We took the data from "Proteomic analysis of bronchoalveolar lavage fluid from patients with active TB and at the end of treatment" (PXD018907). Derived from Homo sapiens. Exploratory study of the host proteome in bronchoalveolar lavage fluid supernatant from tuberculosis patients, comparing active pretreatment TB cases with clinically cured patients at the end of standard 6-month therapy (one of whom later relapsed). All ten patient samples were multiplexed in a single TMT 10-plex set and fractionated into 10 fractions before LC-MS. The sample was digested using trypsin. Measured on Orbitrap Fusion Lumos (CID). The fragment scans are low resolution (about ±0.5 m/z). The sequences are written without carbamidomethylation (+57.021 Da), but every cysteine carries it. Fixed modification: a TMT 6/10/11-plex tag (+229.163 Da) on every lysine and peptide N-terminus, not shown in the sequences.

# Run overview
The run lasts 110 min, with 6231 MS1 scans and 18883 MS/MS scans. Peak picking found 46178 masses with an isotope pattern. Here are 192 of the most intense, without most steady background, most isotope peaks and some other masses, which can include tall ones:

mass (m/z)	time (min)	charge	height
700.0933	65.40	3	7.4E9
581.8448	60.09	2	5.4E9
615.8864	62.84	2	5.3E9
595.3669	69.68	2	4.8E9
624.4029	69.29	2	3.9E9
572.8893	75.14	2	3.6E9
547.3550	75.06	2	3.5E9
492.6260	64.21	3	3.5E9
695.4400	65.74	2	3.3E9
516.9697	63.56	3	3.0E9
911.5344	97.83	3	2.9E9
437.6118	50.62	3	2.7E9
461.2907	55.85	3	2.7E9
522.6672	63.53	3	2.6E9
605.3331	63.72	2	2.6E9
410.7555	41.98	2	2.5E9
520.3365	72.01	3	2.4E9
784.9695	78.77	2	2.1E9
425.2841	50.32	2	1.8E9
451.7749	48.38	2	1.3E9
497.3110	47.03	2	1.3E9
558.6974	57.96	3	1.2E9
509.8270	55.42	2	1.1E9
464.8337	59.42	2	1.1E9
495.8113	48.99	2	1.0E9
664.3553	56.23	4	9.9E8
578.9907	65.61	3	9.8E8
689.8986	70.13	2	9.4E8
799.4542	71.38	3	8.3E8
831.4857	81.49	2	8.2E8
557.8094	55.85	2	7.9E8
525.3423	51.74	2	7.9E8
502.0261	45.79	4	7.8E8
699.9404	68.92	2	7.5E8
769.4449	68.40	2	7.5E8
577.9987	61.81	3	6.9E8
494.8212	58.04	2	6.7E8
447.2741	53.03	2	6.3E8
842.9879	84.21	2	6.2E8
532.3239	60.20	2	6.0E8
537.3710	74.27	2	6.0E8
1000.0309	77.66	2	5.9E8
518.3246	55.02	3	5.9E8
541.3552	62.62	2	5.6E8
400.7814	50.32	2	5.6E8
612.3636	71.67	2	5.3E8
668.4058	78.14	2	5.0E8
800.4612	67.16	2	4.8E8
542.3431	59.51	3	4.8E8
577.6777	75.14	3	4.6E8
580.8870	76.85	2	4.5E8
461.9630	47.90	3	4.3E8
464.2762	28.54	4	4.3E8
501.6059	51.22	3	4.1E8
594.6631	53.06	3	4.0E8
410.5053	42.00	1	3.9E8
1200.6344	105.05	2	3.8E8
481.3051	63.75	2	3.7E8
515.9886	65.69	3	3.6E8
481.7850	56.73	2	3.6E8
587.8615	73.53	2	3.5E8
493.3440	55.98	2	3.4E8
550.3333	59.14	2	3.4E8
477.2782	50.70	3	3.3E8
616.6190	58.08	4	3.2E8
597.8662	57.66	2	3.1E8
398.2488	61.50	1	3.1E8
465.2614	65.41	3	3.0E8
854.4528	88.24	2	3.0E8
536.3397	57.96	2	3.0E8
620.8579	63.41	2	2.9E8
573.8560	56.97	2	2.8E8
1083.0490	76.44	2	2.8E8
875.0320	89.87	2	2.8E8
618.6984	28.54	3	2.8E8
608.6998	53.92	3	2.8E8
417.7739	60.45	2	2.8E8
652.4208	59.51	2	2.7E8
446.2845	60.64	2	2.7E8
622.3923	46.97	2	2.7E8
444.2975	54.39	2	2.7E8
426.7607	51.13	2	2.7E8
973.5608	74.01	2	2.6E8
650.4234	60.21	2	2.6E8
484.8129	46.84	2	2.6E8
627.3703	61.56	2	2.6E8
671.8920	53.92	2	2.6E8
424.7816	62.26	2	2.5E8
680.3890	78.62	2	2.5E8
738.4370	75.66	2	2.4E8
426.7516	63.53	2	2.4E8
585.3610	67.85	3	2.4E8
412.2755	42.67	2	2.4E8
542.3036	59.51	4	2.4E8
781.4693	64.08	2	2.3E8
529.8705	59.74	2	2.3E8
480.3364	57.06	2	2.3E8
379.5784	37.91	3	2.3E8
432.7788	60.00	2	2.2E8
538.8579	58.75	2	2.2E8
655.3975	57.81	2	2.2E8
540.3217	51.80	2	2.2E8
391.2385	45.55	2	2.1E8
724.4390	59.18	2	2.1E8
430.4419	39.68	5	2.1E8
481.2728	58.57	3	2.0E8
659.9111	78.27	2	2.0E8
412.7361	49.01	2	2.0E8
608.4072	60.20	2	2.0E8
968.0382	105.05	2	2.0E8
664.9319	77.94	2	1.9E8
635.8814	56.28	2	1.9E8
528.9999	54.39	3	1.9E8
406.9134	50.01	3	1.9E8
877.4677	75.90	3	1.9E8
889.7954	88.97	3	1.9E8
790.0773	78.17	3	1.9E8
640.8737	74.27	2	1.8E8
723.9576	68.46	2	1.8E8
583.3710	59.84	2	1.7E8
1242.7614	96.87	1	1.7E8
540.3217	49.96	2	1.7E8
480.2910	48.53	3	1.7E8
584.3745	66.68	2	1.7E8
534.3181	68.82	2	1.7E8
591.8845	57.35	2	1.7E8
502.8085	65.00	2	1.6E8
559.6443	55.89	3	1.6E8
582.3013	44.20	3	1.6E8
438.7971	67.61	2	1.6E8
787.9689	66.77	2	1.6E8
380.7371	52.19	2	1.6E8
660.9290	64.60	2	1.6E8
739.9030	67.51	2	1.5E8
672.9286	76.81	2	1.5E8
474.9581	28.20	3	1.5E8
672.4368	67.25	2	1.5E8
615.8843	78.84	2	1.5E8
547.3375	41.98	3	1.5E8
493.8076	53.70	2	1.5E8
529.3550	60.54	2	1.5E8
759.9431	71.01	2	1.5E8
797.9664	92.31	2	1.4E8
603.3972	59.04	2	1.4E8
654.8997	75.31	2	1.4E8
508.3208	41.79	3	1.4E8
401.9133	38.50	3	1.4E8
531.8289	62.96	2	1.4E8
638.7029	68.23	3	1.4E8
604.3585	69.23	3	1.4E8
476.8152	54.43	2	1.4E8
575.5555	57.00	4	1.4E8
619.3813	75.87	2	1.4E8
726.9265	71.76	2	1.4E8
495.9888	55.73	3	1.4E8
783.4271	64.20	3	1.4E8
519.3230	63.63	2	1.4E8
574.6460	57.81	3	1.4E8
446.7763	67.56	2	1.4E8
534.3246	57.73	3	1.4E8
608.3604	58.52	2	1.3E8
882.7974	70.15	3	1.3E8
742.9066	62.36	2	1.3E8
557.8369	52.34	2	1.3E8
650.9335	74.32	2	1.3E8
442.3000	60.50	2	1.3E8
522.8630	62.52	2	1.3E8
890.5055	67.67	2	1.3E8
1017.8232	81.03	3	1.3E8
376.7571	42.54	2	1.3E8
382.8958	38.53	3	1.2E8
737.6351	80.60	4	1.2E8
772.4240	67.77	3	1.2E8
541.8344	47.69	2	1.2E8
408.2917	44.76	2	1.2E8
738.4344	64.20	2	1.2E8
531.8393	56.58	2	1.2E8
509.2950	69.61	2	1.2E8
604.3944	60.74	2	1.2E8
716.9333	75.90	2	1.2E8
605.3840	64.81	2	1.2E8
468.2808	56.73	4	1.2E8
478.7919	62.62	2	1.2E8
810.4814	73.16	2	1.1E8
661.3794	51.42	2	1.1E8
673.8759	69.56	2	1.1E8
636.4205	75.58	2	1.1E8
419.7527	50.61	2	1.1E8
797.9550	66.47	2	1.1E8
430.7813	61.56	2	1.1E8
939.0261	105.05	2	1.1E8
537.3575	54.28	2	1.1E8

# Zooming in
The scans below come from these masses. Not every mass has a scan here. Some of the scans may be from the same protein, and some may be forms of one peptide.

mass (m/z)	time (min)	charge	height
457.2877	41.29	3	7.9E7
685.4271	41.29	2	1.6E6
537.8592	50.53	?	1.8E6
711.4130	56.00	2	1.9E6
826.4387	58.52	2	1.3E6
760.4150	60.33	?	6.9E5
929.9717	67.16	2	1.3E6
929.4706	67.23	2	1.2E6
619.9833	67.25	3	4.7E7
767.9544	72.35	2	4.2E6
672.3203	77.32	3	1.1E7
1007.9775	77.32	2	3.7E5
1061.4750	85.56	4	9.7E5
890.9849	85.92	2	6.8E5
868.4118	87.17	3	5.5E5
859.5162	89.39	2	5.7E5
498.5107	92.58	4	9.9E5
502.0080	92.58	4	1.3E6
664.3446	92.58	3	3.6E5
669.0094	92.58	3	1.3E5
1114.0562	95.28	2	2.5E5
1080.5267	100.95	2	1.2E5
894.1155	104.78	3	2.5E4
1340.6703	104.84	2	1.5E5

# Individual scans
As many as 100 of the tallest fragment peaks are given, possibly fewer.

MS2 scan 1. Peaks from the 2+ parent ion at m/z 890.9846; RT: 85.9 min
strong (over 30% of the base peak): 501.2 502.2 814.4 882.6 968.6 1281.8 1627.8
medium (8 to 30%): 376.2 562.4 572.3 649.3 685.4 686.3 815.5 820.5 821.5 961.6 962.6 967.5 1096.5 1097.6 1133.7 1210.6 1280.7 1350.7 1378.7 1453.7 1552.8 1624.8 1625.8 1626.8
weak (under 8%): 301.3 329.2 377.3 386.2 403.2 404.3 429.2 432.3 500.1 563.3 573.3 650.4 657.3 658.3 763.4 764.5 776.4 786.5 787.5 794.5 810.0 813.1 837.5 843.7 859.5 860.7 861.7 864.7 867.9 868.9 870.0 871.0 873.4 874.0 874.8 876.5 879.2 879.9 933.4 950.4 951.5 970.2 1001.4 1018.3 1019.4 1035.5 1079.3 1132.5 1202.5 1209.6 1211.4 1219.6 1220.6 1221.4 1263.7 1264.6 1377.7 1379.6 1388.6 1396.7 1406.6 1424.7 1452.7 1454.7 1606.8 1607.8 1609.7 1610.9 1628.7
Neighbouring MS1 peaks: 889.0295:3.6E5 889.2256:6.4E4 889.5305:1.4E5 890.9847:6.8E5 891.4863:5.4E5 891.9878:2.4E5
What it could be:
  VGDALEFGNSWK	0.99
From: Mucin-5B (MUC5B, Q9HC84)
What each peak is:
ion	m/z
b3	501.2
b6	814.4
b3 iso1	502.2
y9	1280.7
y6	967.5
y5	820.5
y1	376.2
b5	685.4
b4	572.3
b7	961.6
y3	649.3
y2	562.4
y7	1096.5
y10-NH3	1378.7
b5 iso1	686.3
b7 iso1	962.6
y11	1452.7
b4 iso1	573.3
b1	329.2
y8	1209.6
y4	763.4
b11-NH3	1388.6
y9-NH3	1263.7
a5	657.3
b9	1132.5
b2	386.2
y6-NH3	950.4
a6	786.5
b10	1219.6
b10-NH3	1202.5
y10-NH3 iso1	1379.6
y6-NH3 iso1	951.5

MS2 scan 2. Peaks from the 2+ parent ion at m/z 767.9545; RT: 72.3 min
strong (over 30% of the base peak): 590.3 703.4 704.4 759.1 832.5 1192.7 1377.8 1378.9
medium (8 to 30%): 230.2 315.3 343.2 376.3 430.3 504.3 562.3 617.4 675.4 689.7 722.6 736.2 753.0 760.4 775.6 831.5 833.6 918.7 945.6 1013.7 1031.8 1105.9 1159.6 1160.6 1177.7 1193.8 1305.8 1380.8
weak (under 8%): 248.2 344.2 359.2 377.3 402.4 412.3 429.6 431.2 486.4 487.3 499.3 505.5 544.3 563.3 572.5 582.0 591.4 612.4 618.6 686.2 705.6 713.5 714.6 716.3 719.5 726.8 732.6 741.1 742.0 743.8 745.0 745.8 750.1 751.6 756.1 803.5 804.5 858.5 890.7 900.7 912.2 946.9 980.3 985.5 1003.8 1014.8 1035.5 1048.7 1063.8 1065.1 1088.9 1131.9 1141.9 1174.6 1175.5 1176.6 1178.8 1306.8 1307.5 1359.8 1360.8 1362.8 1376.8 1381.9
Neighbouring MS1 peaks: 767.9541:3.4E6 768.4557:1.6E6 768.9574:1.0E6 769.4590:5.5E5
What it could be:
  LSCLGASLQK	0.99
From: Mucin-5B (MUC5B, Q9HC84)
What each peak is:
ion	m/z
y6	832.5
y9	1192.7
y4	704.4
precursor-H2O²⁺	759.1
b3	590.3
b4	703.4
b6	831.5
y1	376.3
y7	945.6
y2	504.3
b1	343.2
b9	1159.6
y3	617.4
a4	675.4
y9 iso1	1193.8
a3	562.3
b2	430.3
b9 iso1	1160.6
y5	775.6
a1	315.3
y6 iso1	833.6
a6	803.5
y2-NH3	487.3
y4 iso1	705.6
a2	402.4
y2-H2O	486.4
b3 iso1	591.4
y9-H2O	1174.6
y1 iso1	377.3
y2 iso1	505.5
y9-H2O iso1	1175.5
b2 iso1	431.2

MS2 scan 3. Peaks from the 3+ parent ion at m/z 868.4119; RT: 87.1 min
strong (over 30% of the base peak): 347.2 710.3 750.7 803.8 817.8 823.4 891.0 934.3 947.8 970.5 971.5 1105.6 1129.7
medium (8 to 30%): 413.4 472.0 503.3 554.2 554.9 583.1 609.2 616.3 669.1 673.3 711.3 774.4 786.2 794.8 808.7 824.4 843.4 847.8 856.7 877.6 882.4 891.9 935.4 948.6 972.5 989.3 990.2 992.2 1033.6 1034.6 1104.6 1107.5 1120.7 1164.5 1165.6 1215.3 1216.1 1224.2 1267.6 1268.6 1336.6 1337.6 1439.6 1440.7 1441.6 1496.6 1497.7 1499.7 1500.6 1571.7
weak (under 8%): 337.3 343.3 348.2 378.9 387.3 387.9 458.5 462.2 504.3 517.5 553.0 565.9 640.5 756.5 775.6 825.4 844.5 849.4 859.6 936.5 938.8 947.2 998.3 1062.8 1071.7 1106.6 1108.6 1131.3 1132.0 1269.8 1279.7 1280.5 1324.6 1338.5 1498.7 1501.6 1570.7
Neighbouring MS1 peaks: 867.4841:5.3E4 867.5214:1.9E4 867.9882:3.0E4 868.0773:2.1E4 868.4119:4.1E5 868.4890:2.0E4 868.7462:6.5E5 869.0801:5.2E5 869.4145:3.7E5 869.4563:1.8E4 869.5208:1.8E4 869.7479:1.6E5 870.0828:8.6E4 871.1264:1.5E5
What it could be:
  LCLGTCVAYGDGHFITFDGDR	0.99
From: Mucin-5B (MUC5B, Q9HC84)
What each peak is:
ion	m/z
b13²⁺	817.8
y8	970.5
y7	823.4
y6	710.3
b14²⁺	891.0
y8 iso1	971.5
y3	347.2
y13²⁺	750.7
b15²⁺	947.8
b8	1104.6
y7 iso1	824.4
y6 iso1	711.3
b20²⁺	1215.3
b7	1033.6
y12	1336.6
y10²⁺	583.1
b11	1439.6
y14²⁺	786.2
y12²⁺	669.1
b9	1267.6
y5	609.2
b2	503.3
b5	774.4
b7 iso1	1034.6
b9 iso1	1268.6
b12	1496.6
b4	673.3
y10	1164.5
y9	1107.5
b3	616.3
y13	1499.7
y14 iso1	1571.7
b5 iso1	775.6
y9 iso1	1108.6
y14	1570.7
b16²⁺	998.3
y11	1279.7
b5-H2O	756.5
b1	343.3
y4	462.2
b2 iso1	504.3
y11²⁺	640.5
b10	1324.6
b17²⁺	1071.7

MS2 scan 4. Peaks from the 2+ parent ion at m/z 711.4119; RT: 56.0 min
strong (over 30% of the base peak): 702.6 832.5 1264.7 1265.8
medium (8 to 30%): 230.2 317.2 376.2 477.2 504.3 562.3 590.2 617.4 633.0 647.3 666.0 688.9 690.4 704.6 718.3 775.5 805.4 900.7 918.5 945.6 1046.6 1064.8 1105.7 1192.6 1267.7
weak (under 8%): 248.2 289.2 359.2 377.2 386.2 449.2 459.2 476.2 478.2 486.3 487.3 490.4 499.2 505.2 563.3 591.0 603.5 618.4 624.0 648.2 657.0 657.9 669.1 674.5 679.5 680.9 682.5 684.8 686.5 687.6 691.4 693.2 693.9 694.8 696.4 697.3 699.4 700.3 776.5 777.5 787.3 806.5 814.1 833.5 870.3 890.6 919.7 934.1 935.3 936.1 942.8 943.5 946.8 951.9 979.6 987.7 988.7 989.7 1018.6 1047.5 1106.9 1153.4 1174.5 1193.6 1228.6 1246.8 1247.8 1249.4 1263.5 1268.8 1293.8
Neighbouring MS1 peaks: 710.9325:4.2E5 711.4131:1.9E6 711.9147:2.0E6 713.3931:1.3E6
Compared with scan 2, the neutral mass is about 113.09 Da lighter. Recurring here: that scan's y1, y2, y3, y4, y5, y6 and y7. Shifted by that mass: scan 2's b2 to 317.2 (b1 here), b3 to 477.2 (b2 here), b4 to 590.2 (b3 here), b6 to 718.3 (b5 here), b9 to 1046.6 (b8 here).
What it could be:
  SCLGASLQK	0.99
From: Mucin-5B (MUC5B, Q9HC84)
What each peak is:
ion	m/z
precursor-H2O²⁺	702.6
y6	832.5
b4	647.3
y4	704.6
y1	376.2
b2	477.2
y2	504.3
b8	1046.6
b3	590.2
y7	945.6
a3	562.3
b6	805.4
y8	1105.7
y3	617.4
y5	775.5
b7	918.5
a5	690.4
b1	317.2
b5	718.3
a2	449.2
y6 iso1	833.5
y8 iso1	1106.9
b8 iso1	1047.5
y2-NH3	487.3
y2-H2O	486.3
b4 iso1	648.2
y1 iso1	377.2
y2 iso1	505.2
b2-H2O	459.2
b3 iso1	591.0
b6-H2O	787.3
y7 iso1	946.8
a1	289.2
y4-H2O	686.5
b6 iso1	806.5
y3 iso1	618.4
b2 iso1	478.2
y5 iso1	776.5

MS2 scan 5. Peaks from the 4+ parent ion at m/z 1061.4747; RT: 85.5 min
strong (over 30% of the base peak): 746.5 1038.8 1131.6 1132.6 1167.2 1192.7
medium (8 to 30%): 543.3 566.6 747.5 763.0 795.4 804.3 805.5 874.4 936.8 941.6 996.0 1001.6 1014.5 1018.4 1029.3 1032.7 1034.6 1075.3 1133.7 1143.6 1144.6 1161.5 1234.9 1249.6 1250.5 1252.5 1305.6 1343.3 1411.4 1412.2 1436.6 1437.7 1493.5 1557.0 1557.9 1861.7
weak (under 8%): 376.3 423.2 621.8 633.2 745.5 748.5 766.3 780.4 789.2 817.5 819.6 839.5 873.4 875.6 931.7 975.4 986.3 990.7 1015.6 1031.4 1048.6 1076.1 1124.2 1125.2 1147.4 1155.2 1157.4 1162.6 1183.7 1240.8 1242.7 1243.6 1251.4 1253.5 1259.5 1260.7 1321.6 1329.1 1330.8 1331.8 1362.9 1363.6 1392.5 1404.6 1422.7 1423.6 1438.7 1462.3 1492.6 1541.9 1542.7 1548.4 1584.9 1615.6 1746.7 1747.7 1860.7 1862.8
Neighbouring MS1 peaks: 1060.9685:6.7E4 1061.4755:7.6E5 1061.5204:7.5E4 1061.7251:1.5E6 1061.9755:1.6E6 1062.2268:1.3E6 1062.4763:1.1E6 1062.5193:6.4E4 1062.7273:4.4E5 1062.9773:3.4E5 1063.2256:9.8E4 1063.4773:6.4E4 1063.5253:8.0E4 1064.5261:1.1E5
What it could be:
  TPDTCPLFCDFYNPHGGCEWHYQPCGAPCLK	0.99
From: Mucin-5B (MUC5B, Q9HC84)
What each peak is:
ion	m/z
y8	1131.6
y4	746.5
y8 iso1	1132.6
b23²⁺	1557.0
y17²⁺ or b8-H2O	1143.6
b5	804.3
y8²⁺	566.6
b8	1161.5
y4 iso1	747.5
y6	874.4
y21³⁺	936.8
b7	1014.5
y7	1034.6
b10	1436.6
b21²⁺	1411.4
y18³⁺	795.4
b10 iso1	1437.7
y16²⁺	1075.3
b5 iso1	805.5
b3	543.3
b13 iso1	1861.7
y17³⁺	763.0
b29³⁺	1252.5
b13	1860.7
y20²⁺	1330.8
y9	1259.5
y9-NH3	1242.7
b8 iso1	1162.6
b7 iso1	1015.6
y11²⁺	780.4
y6 iso1	875.6
b9	1321.6
y10 iso1	1423.6
y10	1422.7
b12 iso1	1747.7
y5	817.5
y9-NH3 iso1	1243.6
y9 iso1	1260.7
b12	1746.7
b22²⁺	1492.6
y1	376.3

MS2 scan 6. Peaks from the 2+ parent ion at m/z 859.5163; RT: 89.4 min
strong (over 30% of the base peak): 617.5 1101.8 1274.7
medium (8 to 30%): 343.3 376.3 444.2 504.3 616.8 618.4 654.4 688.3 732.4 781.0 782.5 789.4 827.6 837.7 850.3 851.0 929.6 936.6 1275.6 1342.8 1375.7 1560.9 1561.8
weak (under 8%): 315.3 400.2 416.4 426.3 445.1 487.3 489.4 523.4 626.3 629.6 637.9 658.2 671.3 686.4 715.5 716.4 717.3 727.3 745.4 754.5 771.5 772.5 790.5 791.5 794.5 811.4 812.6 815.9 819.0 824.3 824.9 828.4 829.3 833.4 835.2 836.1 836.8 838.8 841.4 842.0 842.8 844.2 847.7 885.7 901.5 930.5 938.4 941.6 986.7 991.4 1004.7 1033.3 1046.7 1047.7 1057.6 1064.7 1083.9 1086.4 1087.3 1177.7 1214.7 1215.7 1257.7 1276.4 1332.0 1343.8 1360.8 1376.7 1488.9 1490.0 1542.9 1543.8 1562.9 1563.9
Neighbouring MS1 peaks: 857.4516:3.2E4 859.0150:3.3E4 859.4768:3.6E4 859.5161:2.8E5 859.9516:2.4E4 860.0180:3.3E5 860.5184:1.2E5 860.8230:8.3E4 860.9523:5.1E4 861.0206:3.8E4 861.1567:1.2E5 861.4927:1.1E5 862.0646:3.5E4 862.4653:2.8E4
What it could be:
  LTPLQFGN[Deamidated]LQK	0.99
From: Mucin-5B (MUC5B, Q9HC84)
What each peak is:
ion	m/z
b8	1101.8
y3	617.5
y9	1274.7
b2	444.2
y6	936.6
y10	1375.7
b5	782.5
y5	789.4
y1	376.3
b1	343.3
y9 iso1	1275.6
y4	732.4
b4	654.4
y2	504.3
b6	929.6
y3 iso1	618.4
precursor-H2O²⁺	850.3
b10	1342.8
y10²⁺	688.3
b9	1214.7
b7	986.7
y7	1064.7
y9²⁺	637.9
a1	315.3
b6 iso1	930.5
y10 iso1	1376.7
y8	1177.7
a2	416.4
y5-NH3	772.5
a5	754.5
y5 iso1	790.5
b2-H2O	426.3
b10 iso1	1343.8
b9 iso1	1215.7
y4-NH3	715.5
y2-NH3	487.3
a6	901.5
b3-H2O	523.4
b2 iso1	445.1

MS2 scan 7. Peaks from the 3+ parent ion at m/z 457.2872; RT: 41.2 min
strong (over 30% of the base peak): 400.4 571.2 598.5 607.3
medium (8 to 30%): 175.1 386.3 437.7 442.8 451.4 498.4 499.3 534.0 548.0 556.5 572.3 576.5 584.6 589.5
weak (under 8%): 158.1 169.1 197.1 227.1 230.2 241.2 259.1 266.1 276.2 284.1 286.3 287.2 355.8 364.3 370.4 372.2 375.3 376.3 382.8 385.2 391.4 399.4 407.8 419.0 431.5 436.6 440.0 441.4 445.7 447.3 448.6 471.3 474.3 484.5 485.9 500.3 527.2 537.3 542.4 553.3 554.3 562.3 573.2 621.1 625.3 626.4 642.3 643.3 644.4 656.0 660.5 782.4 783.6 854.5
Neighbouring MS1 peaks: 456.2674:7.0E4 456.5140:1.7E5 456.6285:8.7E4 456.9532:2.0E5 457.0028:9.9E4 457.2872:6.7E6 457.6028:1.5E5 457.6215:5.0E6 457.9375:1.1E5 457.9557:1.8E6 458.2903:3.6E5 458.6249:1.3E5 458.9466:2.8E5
What it could be:
  GLVGSRPVVTR	0.99
From: Mucin-5B (MUC5B, Q9HC84)
What each peak is:
ion	m/z
b6²⁺ or b2	400.4
y5	571.2
b10²⁺	598.5
b9²⁺	548.0
precursor-H2O³⁺	451.4
b3	499.3
y5 iso1	572.3
b4	556.5
b10-H2O²⁺	589.5
y1	175.1
b8²⁺	498.4
y3	375.3
y5²⁺	286.3
b5	643.3
y4	474.3
y9²⁺	485.9
b3 iso1	500.3
y1-NH3	158.1
y10²⁺	542.4
b5 iso1	644.4
y3 iso1	376.3

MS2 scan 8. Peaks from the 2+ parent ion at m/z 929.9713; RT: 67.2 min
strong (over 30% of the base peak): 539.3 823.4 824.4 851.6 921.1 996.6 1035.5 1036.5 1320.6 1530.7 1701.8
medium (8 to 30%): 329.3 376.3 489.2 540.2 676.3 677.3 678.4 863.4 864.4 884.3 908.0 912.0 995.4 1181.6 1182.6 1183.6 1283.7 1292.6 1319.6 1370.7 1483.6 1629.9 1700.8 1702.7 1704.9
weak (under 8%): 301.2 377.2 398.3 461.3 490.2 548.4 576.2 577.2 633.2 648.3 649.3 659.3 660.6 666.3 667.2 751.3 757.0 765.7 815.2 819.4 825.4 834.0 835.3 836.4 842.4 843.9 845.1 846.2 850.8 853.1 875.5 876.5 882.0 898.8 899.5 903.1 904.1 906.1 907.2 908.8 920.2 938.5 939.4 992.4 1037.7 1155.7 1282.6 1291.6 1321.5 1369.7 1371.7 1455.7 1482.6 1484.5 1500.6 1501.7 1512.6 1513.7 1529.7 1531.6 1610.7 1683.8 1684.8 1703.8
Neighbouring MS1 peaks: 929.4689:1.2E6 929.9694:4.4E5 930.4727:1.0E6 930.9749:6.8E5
What it could be:
  VCSTWGDFHYK picked at isotope +1	0.99
From: Mucin-5B (MUC5B, Q9HC84)
What each peak is:
ion	m/z
y4	823.4
b7	1035.5
y2	539.3
b8	1182.6
b4	677.3
y1	376.3
y2 iso1	540.2
y3	676.3
y6	995.4
b9	1319.6
b2	489.2
b5	863.4
y7	1181.6
b1	329.3
b4 iso1	678.4
y10	1529.7
b3	576.2
b10	1482.6
y9	1369.7
y5	938.5
y8	1282.6
a4	649.3
a1	301.2
y1 iso1	377.2
a3	548.4
b2 iso1	490.2
a9	1291.6
a2	461.3
y10-NH3	1512.6

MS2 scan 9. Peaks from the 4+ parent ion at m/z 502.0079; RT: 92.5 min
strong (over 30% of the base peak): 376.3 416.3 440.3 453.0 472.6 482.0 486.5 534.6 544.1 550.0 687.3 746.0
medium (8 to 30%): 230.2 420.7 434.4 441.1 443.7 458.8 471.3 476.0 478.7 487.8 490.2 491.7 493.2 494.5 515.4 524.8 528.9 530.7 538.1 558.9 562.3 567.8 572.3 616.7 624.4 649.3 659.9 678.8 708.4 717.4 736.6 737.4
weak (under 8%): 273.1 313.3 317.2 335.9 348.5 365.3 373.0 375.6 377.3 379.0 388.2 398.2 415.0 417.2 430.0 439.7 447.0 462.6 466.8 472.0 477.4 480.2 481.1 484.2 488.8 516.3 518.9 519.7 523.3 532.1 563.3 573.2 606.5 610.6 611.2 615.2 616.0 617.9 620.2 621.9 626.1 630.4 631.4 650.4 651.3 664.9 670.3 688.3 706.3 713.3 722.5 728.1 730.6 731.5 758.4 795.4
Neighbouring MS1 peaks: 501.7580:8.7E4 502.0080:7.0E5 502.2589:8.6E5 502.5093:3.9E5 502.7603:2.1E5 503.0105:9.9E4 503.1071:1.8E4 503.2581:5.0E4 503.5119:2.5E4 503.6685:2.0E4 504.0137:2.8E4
Compared with scan 1, this peptide measures about 224.05 Da heavier. Recurring here: that scan's y1, y2 and y3.
What it could be:
  SVVGDALEFGNSWK with a calcium ion in place of two protons (+37.947 Da); the site is not settled	0.90
From: Mucin-5B (MUC5B, Q9HC84)
What each peak is:
ion	m/z
y11²⁺	746.0
b2	416.3
y1	376.3
b5	687.3
y7²⁺	567.8
y2	562.3
y9²⁺	659.9
y8²⁺	624.4
y3	649.3
y10²⁺	717.4
b3	515.4
b11²⁺	678.8
b4	572.3
b5 iso1	688.3
b6	758.4
b2 iso1	417.2
a2	388.2
b1	317.2
y1 iso1	377.3
b2-H2O	398.2
y2 iso1	563.3
y3 iso1	650.4
b4 iso1	573.2
b3 iso1	516.3

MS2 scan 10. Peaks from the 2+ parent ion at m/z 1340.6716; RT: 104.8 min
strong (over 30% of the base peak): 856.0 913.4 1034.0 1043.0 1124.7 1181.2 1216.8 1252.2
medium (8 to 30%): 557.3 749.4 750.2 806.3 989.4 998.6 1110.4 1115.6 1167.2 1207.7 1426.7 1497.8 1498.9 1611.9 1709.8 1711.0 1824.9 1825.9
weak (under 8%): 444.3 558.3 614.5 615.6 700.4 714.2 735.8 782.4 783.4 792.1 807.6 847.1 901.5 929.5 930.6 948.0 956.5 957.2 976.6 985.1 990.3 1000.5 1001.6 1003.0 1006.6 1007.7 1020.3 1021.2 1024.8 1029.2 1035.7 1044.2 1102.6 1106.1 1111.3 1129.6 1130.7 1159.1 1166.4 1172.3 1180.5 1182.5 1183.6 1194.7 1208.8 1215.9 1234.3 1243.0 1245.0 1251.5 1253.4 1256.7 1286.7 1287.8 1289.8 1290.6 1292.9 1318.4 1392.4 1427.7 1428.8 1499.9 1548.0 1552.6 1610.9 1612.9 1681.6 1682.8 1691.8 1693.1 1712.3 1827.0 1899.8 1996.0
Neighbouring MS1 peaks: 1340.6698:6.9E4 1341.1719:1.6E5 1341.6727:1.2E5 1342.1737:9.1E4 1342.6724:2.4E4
What it could be:
  TLLGPAFAECHALVDSTAYLAAC	0.99
From: Mucin-5B (MUC5B, Q9HC84)
What each peak is:
ion	m/z
y19²⁺	1034.0
b18²⁺	1043.0
b15²⁺	913.4
b12²⁺	749.4
b12	1497.8
b15	1824.9
b3	557.3
b11	1426.7
b14	1709.8
b13	1610.9
b11 iso1	1427.7
b9	1129.6
b4	614.5
b7	929.5
b10	1289.8
b6	782.4
b8	1000.5
b3 iso1	558.3
b2	444.3
b7 iso1	930.6
b4 iso1	615.6
b6 iso1	783.4

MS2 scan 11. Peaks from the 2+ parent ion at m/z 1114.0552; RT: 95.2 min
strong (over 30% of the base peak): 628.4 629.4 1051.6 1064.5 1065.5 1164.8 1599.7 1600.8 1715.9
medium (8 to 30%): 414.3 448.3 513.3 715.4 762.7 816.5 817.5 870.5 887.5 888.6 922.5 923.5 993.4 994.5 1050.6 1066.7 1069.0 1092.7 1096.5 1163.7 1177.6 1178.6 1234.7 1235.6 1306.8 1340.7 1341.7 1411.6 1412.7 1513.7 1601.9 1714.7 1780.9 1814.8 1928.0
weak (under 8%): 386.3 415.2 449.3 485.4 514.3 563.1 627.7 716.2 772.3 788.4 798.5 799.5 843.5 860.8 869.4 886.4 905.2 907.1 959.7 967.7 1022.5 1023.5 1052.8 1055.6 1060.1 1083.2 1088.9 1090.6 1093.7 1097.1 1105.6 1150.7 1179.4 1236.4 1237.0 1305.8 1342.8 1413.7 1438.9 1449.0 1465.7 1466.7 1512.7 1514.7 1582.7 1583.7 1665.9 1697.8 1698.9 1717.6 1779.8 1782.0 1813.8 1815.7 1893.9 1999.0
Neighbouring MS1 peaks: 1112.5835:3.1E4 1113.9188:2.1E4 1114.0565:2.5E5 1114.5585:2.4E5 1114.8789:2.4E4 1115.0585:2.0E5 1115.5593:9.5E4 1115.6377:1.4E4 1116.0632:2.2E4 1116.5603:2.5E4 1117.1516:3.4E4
What it could be:
  ALVDSTAYLAACAQDLCR	0.99
From: Mucin-5B (MUC5B, Q9HC84)
What each peak is:
ion	m/z
b4	628.4
y14	1599.7
y9	1064.5
b4 iso1	629.4
b8	1050.6
y8	993.4
b7	887.5
b9	1163.7
b2	414.3
y3	448.3
y10	1177.6
y7	922.5
b3	513.3
y11	1340.7
b7-NH3	870.5
b10	1234.7
y12	1411.6
b6	816.5
y15	1714.7
b5	715.4
y7 iso1	923.5
b6 iso1	817.5
b11	1305.8
b7-H2O	869.4
y13	1512.7
b6-H2O	798.5
y3 iso1	449.3
y14-NH3	1582.7
y16	1813.8
b3 iso1	514.3
y14-NH3 iso1	1583.7
b15	1779.8
b5 iso1	716.2
a3	485.4
a6	788.4
a8	1022.5
a2	386.3
b12	1465.7
y15-NH3	1697.8
b2 iso1	415.2

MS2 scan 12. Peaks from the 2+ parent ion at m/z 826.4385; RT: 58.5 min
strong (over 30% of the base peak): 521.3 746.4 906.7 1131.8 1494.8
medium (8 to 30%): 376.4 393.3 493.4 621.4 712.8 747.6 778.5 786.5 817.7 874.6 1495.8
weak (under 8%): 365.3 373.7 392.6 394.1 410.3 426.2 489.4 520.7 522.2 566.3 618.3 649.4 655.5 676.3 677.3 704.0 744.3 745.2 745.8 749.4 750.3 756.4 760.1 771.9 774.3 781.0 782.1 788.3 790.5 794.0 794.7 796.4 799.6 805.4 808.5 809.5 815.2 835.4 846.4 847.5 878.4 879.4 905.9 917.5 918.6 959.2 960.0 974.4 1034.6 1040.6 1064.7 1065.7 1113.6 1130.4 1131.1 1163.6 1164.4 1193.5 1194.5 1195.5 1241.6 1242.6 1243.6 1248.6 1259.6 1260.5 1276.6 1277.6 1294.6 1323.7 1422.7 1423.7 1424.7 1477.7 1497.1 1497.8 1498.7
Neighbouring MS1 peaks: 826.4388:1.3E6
Relative to scan 5, the neutral mass is about 2591.01 Da lighter. Recurring here: that scan's y1, y4, y6, y7, y8 and y8²⁺.
What it could be:
  YQPCGAPCLK	0.99
From: Mucin-5B (MUC5B, Q9HC84)
What each peak is:
ion	m/z
y8	1131.8
y4	746.4
b2	521.3
b6	906.7
b1	393.3
a2	493.4
y6	874.6
y4 iso1	747.6
b4	778.5
y1	376.4
a1	365.3
y9-NH3	1242.6
b9	1276.6
y2	489.4
b5	835.4
b2 iso1	522.2
y7	1034.6
b8	1163.6
y8²⁺	566.3
y9-NH3 iso1	1243.6
y3	649.4
a4	750.3
b8 iso1	1164.4
b1 iso1	394.1
b9 iso1	1277.6

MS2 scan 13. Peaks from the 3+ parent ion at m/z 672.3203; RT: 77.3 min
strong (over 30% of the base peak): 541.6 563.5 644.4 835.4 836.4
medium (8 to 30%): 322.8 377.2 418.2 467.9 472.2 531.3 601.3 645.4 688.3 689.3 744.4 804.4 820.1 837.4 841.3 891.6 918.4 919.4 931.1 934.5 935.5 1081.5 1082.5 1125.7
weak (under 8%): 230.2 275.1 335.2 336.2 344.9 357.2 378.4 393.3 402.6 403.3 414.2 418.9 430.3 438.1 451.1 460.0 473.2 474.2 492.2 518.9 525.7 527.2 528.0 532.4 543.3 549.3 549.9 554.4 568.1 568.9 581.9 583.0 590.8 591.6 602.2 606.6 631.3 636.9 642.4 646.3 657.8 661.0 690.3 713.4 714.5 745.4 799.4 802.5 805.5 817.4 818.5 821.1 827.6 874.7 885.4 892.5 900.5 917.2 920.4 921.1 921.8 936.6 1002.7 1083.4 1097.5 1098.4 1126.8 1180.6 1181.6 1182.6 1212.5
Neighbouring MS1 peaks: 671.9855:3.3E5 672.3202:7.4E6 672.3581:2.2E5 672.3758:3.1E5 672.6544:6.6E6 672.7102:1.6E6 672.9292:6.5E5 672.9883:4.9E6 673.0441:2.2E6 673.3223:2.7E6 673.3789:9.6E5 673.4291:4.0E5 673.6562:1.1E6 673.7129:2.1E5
What it could be:
  FPGLCNYVFSEHCR	0.99
From: Mucin-5B (MUC5B, Q9HC84)
What each peak is:
ion	m/z
b7²⁺	541.6
y6	835.4
y6 iso1	836.4
b4	644.4
y5	688.3
y7	934.5
b6	918.4
b6 iso1	919.4
y7 iso1	935.5
y3	472.2
b3	531.3
b1	377.2
b5	804.4
b4 iso1	645.4
b7	1081.5
y6²⁺	418.2
y5 iso1	689.3
y13²⁺	820.1
y7²⁺	467.9
b12²⁺	841.3
y4	601.3
b4²⁺	322.8
b8	1180.6
y2	335.2
b5 iso1	805.5
b8 iso1	1181.6
b8²⁺	590.8
b3 iso1	532.4
y3 iso1	473.2
y4 iso1	602.2
y8	1097.5
y6-H2O	817.4
y8 iso1	1098.4
y8²⁺	549.3

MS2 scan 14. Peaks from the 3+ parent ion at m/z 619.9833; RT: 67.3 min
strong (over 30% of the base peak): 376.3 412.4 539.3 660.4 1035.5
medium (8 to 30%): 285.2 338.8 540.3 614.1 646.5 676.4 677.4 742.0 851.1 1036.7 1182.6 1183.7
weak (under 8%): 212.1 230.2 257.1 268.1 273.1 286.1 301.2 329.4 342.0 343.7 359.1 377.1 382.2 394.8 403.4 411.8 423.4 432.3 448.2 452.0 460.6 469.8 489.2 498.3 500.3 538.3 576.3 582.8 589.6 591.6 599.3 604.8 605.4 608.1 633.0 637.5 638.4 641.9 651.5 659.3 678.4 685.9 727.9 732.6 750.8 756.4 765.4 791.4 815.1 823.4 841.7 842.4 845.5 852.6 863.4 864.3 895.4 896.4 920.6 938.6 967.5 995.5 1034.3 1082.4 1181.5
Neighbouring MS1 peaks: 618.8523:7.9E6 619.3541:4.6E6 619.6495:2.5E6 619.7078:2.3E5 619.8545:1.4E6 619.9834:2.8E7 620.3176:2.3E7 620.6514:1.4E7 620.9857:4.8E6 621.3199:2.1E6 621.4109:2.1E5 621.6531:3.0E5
What it could be:
  VCSTWGDFHYK	0.99
From: Mucin-5B (MUC5B, Q9HC84)
What each peak is:
ion	m/z
y2	539.3
b7	1035.5
b9²⁺	660.4
y4²⁺	412.4
y1	376.3
y3²⁺	338.8
b8	1182.6
y3	676.4
b7 iso1	1036.7
b10²⁺	742.0
y2 iso1	540.3
b8 iso1	1183.7
precursor-H2O³⁺	614.1
y6²⁺	498.3
y10²⁺	765.4
y1 iso1	377.1
b5	863.4
y5²⁺	469.8
y5	938.6
y6	995.5
y4	823.4
b3	576.3
a1	301.2
b5 iso1	864.3

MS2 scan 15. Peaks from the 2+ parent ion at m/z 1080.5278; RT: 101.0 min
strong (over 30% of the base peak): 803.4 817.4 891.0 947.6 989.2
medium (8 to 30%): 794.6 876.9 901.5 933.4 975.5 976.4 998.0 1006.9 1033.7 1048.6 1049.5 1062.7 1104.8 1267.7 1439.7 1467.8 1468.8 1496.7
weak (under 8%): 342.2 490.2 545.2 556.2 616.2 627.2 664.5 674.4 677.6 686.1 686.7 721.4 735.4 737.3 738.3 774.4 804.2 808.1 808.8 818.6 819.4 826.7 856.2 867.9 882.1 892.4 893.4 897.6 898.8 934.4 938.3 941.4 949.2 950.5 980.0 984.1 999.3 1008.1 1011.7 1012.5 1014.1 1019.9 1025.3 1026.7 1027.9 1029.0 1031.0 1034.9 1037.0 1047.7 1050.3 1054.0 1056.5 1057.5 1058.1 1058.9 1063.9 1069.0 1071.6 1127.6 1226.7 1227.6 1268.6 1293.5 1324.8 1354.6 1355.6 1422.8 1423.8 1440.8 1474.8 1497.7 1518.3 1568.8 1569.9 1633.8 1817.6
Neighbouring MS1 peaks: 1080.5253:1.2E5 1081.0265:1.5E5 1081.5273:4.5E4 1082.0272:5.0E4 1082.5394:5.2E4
Against scan 3, the neutral mass is about 443.17 Da lighter. Recurring here: scan 3's b9, b10, b11, b12, b13²⁺, b14²⁺, b15²⁺ and b16²⁺. Shifted by that mass: scan 3's y10 to 721.4 (y6 here), y12 to 893.4 (y8 here), y13 to 1056.5 (y9 here), y14 to 1127.6 (y10 here).
What it could be:
  LCLGTCVAYGDGHFITF	0.99
From: Mucin-5B (MUC5B, Q9HC84)
What each peak is:
ion	m/z
b15²⁺	947.6
b14²⁺	891.0
b16-H2O²⁺	989.2
b13²⁺	817.4
b16²⁺	998.0
b11	1439.7
b12	1496.7
b9	1267.7
a12	1468.8
b7	1033.7
y9	1056.5
b9 iso1	1268.6
b11 iso1	1440.8
y10	1127.6
precursor-H2O²⁺	1071.6
y8	893.4
b7 iso1	1034.9
b10	1324.8
y9 iso1	1057.5
y6	721.4
y11	1226.7
b13	1633.8
b5	774.4
b12 iso1	1497.7

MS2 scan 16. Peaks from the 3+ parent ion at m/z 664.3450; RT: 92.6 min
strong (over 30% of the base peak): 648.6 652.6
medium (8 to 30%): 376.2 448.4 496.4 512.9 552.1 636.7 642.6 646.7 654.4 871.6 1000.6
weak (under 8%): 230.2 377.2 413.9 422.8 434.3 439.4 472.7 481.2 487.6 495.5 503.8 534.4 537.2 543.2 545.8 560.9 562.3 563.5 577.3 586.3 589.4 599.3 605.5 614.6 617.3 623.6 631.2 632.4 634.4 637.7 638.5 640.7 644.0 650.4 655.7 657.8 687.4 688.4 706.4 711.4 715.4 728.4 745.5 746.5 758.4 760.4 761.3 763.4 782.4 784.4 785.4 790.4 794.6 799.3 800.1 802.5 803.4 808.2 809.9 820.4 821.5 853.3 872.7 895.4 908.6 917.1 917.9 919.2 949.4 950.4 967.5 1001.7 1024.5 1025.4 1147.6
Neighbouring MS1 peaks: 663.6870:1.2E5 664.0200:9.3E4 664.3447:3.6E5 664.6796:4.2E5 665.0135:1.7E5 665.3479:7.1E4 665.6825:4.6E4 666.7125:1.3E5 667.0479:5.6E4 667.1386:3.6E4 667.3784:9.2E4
Against scan 9, this peptide measures about 13.99 Da lighter. Shared peaks include that scan's b5, y1 and y2. Moved by the same mass, divided by the ion's charge: scan 9's y7²⁺ to 560.9, y9²⁺ to 652.6.
What it could be:
  SVVGDALEFGNSWK with an aluminium ion in place of three protons (+23.958 Da); the site is not settled	0.90
From: Mucin-5B (MUC5B, Q9HC84)
What each peak is:
ion	m/z
y9²⁺	652.6
b8²⁺	512.9
y7-H2O²⁺ or y7-NH3²⁺	552.1
y1	376.2
b7	871.6
b9²⁺	586.3
y2	562.3
b8-H2O²⁺	503.8
b5	687.4
y5	820.4
y7²⁺	560.9
y4-NH3	746.5
b8	1024.5
b12-H2O²⁺	706.4
b12²⁺	715.4
b7 iso1	872.7
y5-NH3	803.4
b5 iso1	688.4
y1 iso1	377.2
y2 iso1	563.5
y5 iso1	821.5
b8 iso1	1025.4

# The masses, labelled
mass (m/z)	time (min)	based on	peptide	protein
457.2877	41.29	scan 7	GLVGSRPVVTR	MUC5B
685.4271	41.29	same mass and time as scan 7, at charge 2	GLVGSRPVVTR	MUC5B
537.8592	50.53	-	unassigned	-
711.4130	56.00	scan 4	SCLGASLQK	MUC5B
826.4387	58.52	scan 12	YQPCGAPCLK	MUC5B
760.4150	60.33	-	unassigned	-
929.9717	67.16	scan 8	VCSTWGDFHYK picked at isotope +1	MUC5B
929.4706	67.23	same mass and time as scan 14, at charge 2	VCSTWGDFHYK	MUC5B
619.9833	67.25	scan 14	VCSTWGDFHYK	MUC5B
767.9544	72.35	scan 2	LSCLGASLQK	MUC5B
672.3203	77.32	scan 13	FPGLCNYVFSEHCR	MUC5B
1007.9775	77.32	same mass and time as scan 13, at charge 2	FPGLCNYVFSEHCR	MUC5B
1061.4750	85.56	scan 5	TPDTCPLFCDFYNPHGGCEWHYQPCGAPCLK	MUC5B
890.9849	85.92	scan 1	VGDALEFGNSWK	MUC5B
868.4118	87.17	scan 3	LCLGTCVAYGDGHFITFDGDR	MUC5B
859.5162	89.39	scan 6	LTPLQFGN[Deamidated]LQK	MUC5B
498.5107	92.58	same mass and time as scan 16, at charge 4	SVVGDALEFGNSWK plus an aluminium ion in place of three protons (+23.958 Da), site not determined	MUC5B
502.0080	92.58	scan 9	SVVGDALEFGNSWK with a calcium ion in place of two protons (+37.947 Da) (unlocalised)	MUC5B
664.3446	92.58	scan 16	SVVGDALEFGNSWK, carrying an aluminium ion in place of three protons (+23.958 Da) at an undetermined site	MUC5B
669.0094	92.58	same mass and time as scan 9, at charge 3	SVVGDALEFGNSWK, carrying a calcium ion in place of two protons (+37.947 Da) at an undetermined site	MUC5B
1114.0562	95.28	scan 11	ALVDSTAYLAACAQDLCR	MUC5B
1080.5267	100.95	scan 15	LCLGTCVAYGDGHFITF	MUC5B
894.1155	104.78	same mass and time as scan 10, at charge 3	TLLGPAFAECHALVDSTAYLAAC	MUC5B
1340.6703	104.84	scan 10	TLLGPAFAECHALVDSTAYLAAC	MUC5B

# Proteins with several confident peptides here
- Scans 1, 2, 3, 4, 5, 6, 7, 8, 9, 10, 11, 12, 13, 14, 15 and 16: 14 peptides of Mucin-5B (MUC5B, Q9HC84). These scans cover residues 76-86, 95-108, 121-131, 226-236, 265-293, 781-790, 890-910, 1043-1056 and 1147-1177 of its 5762 residues.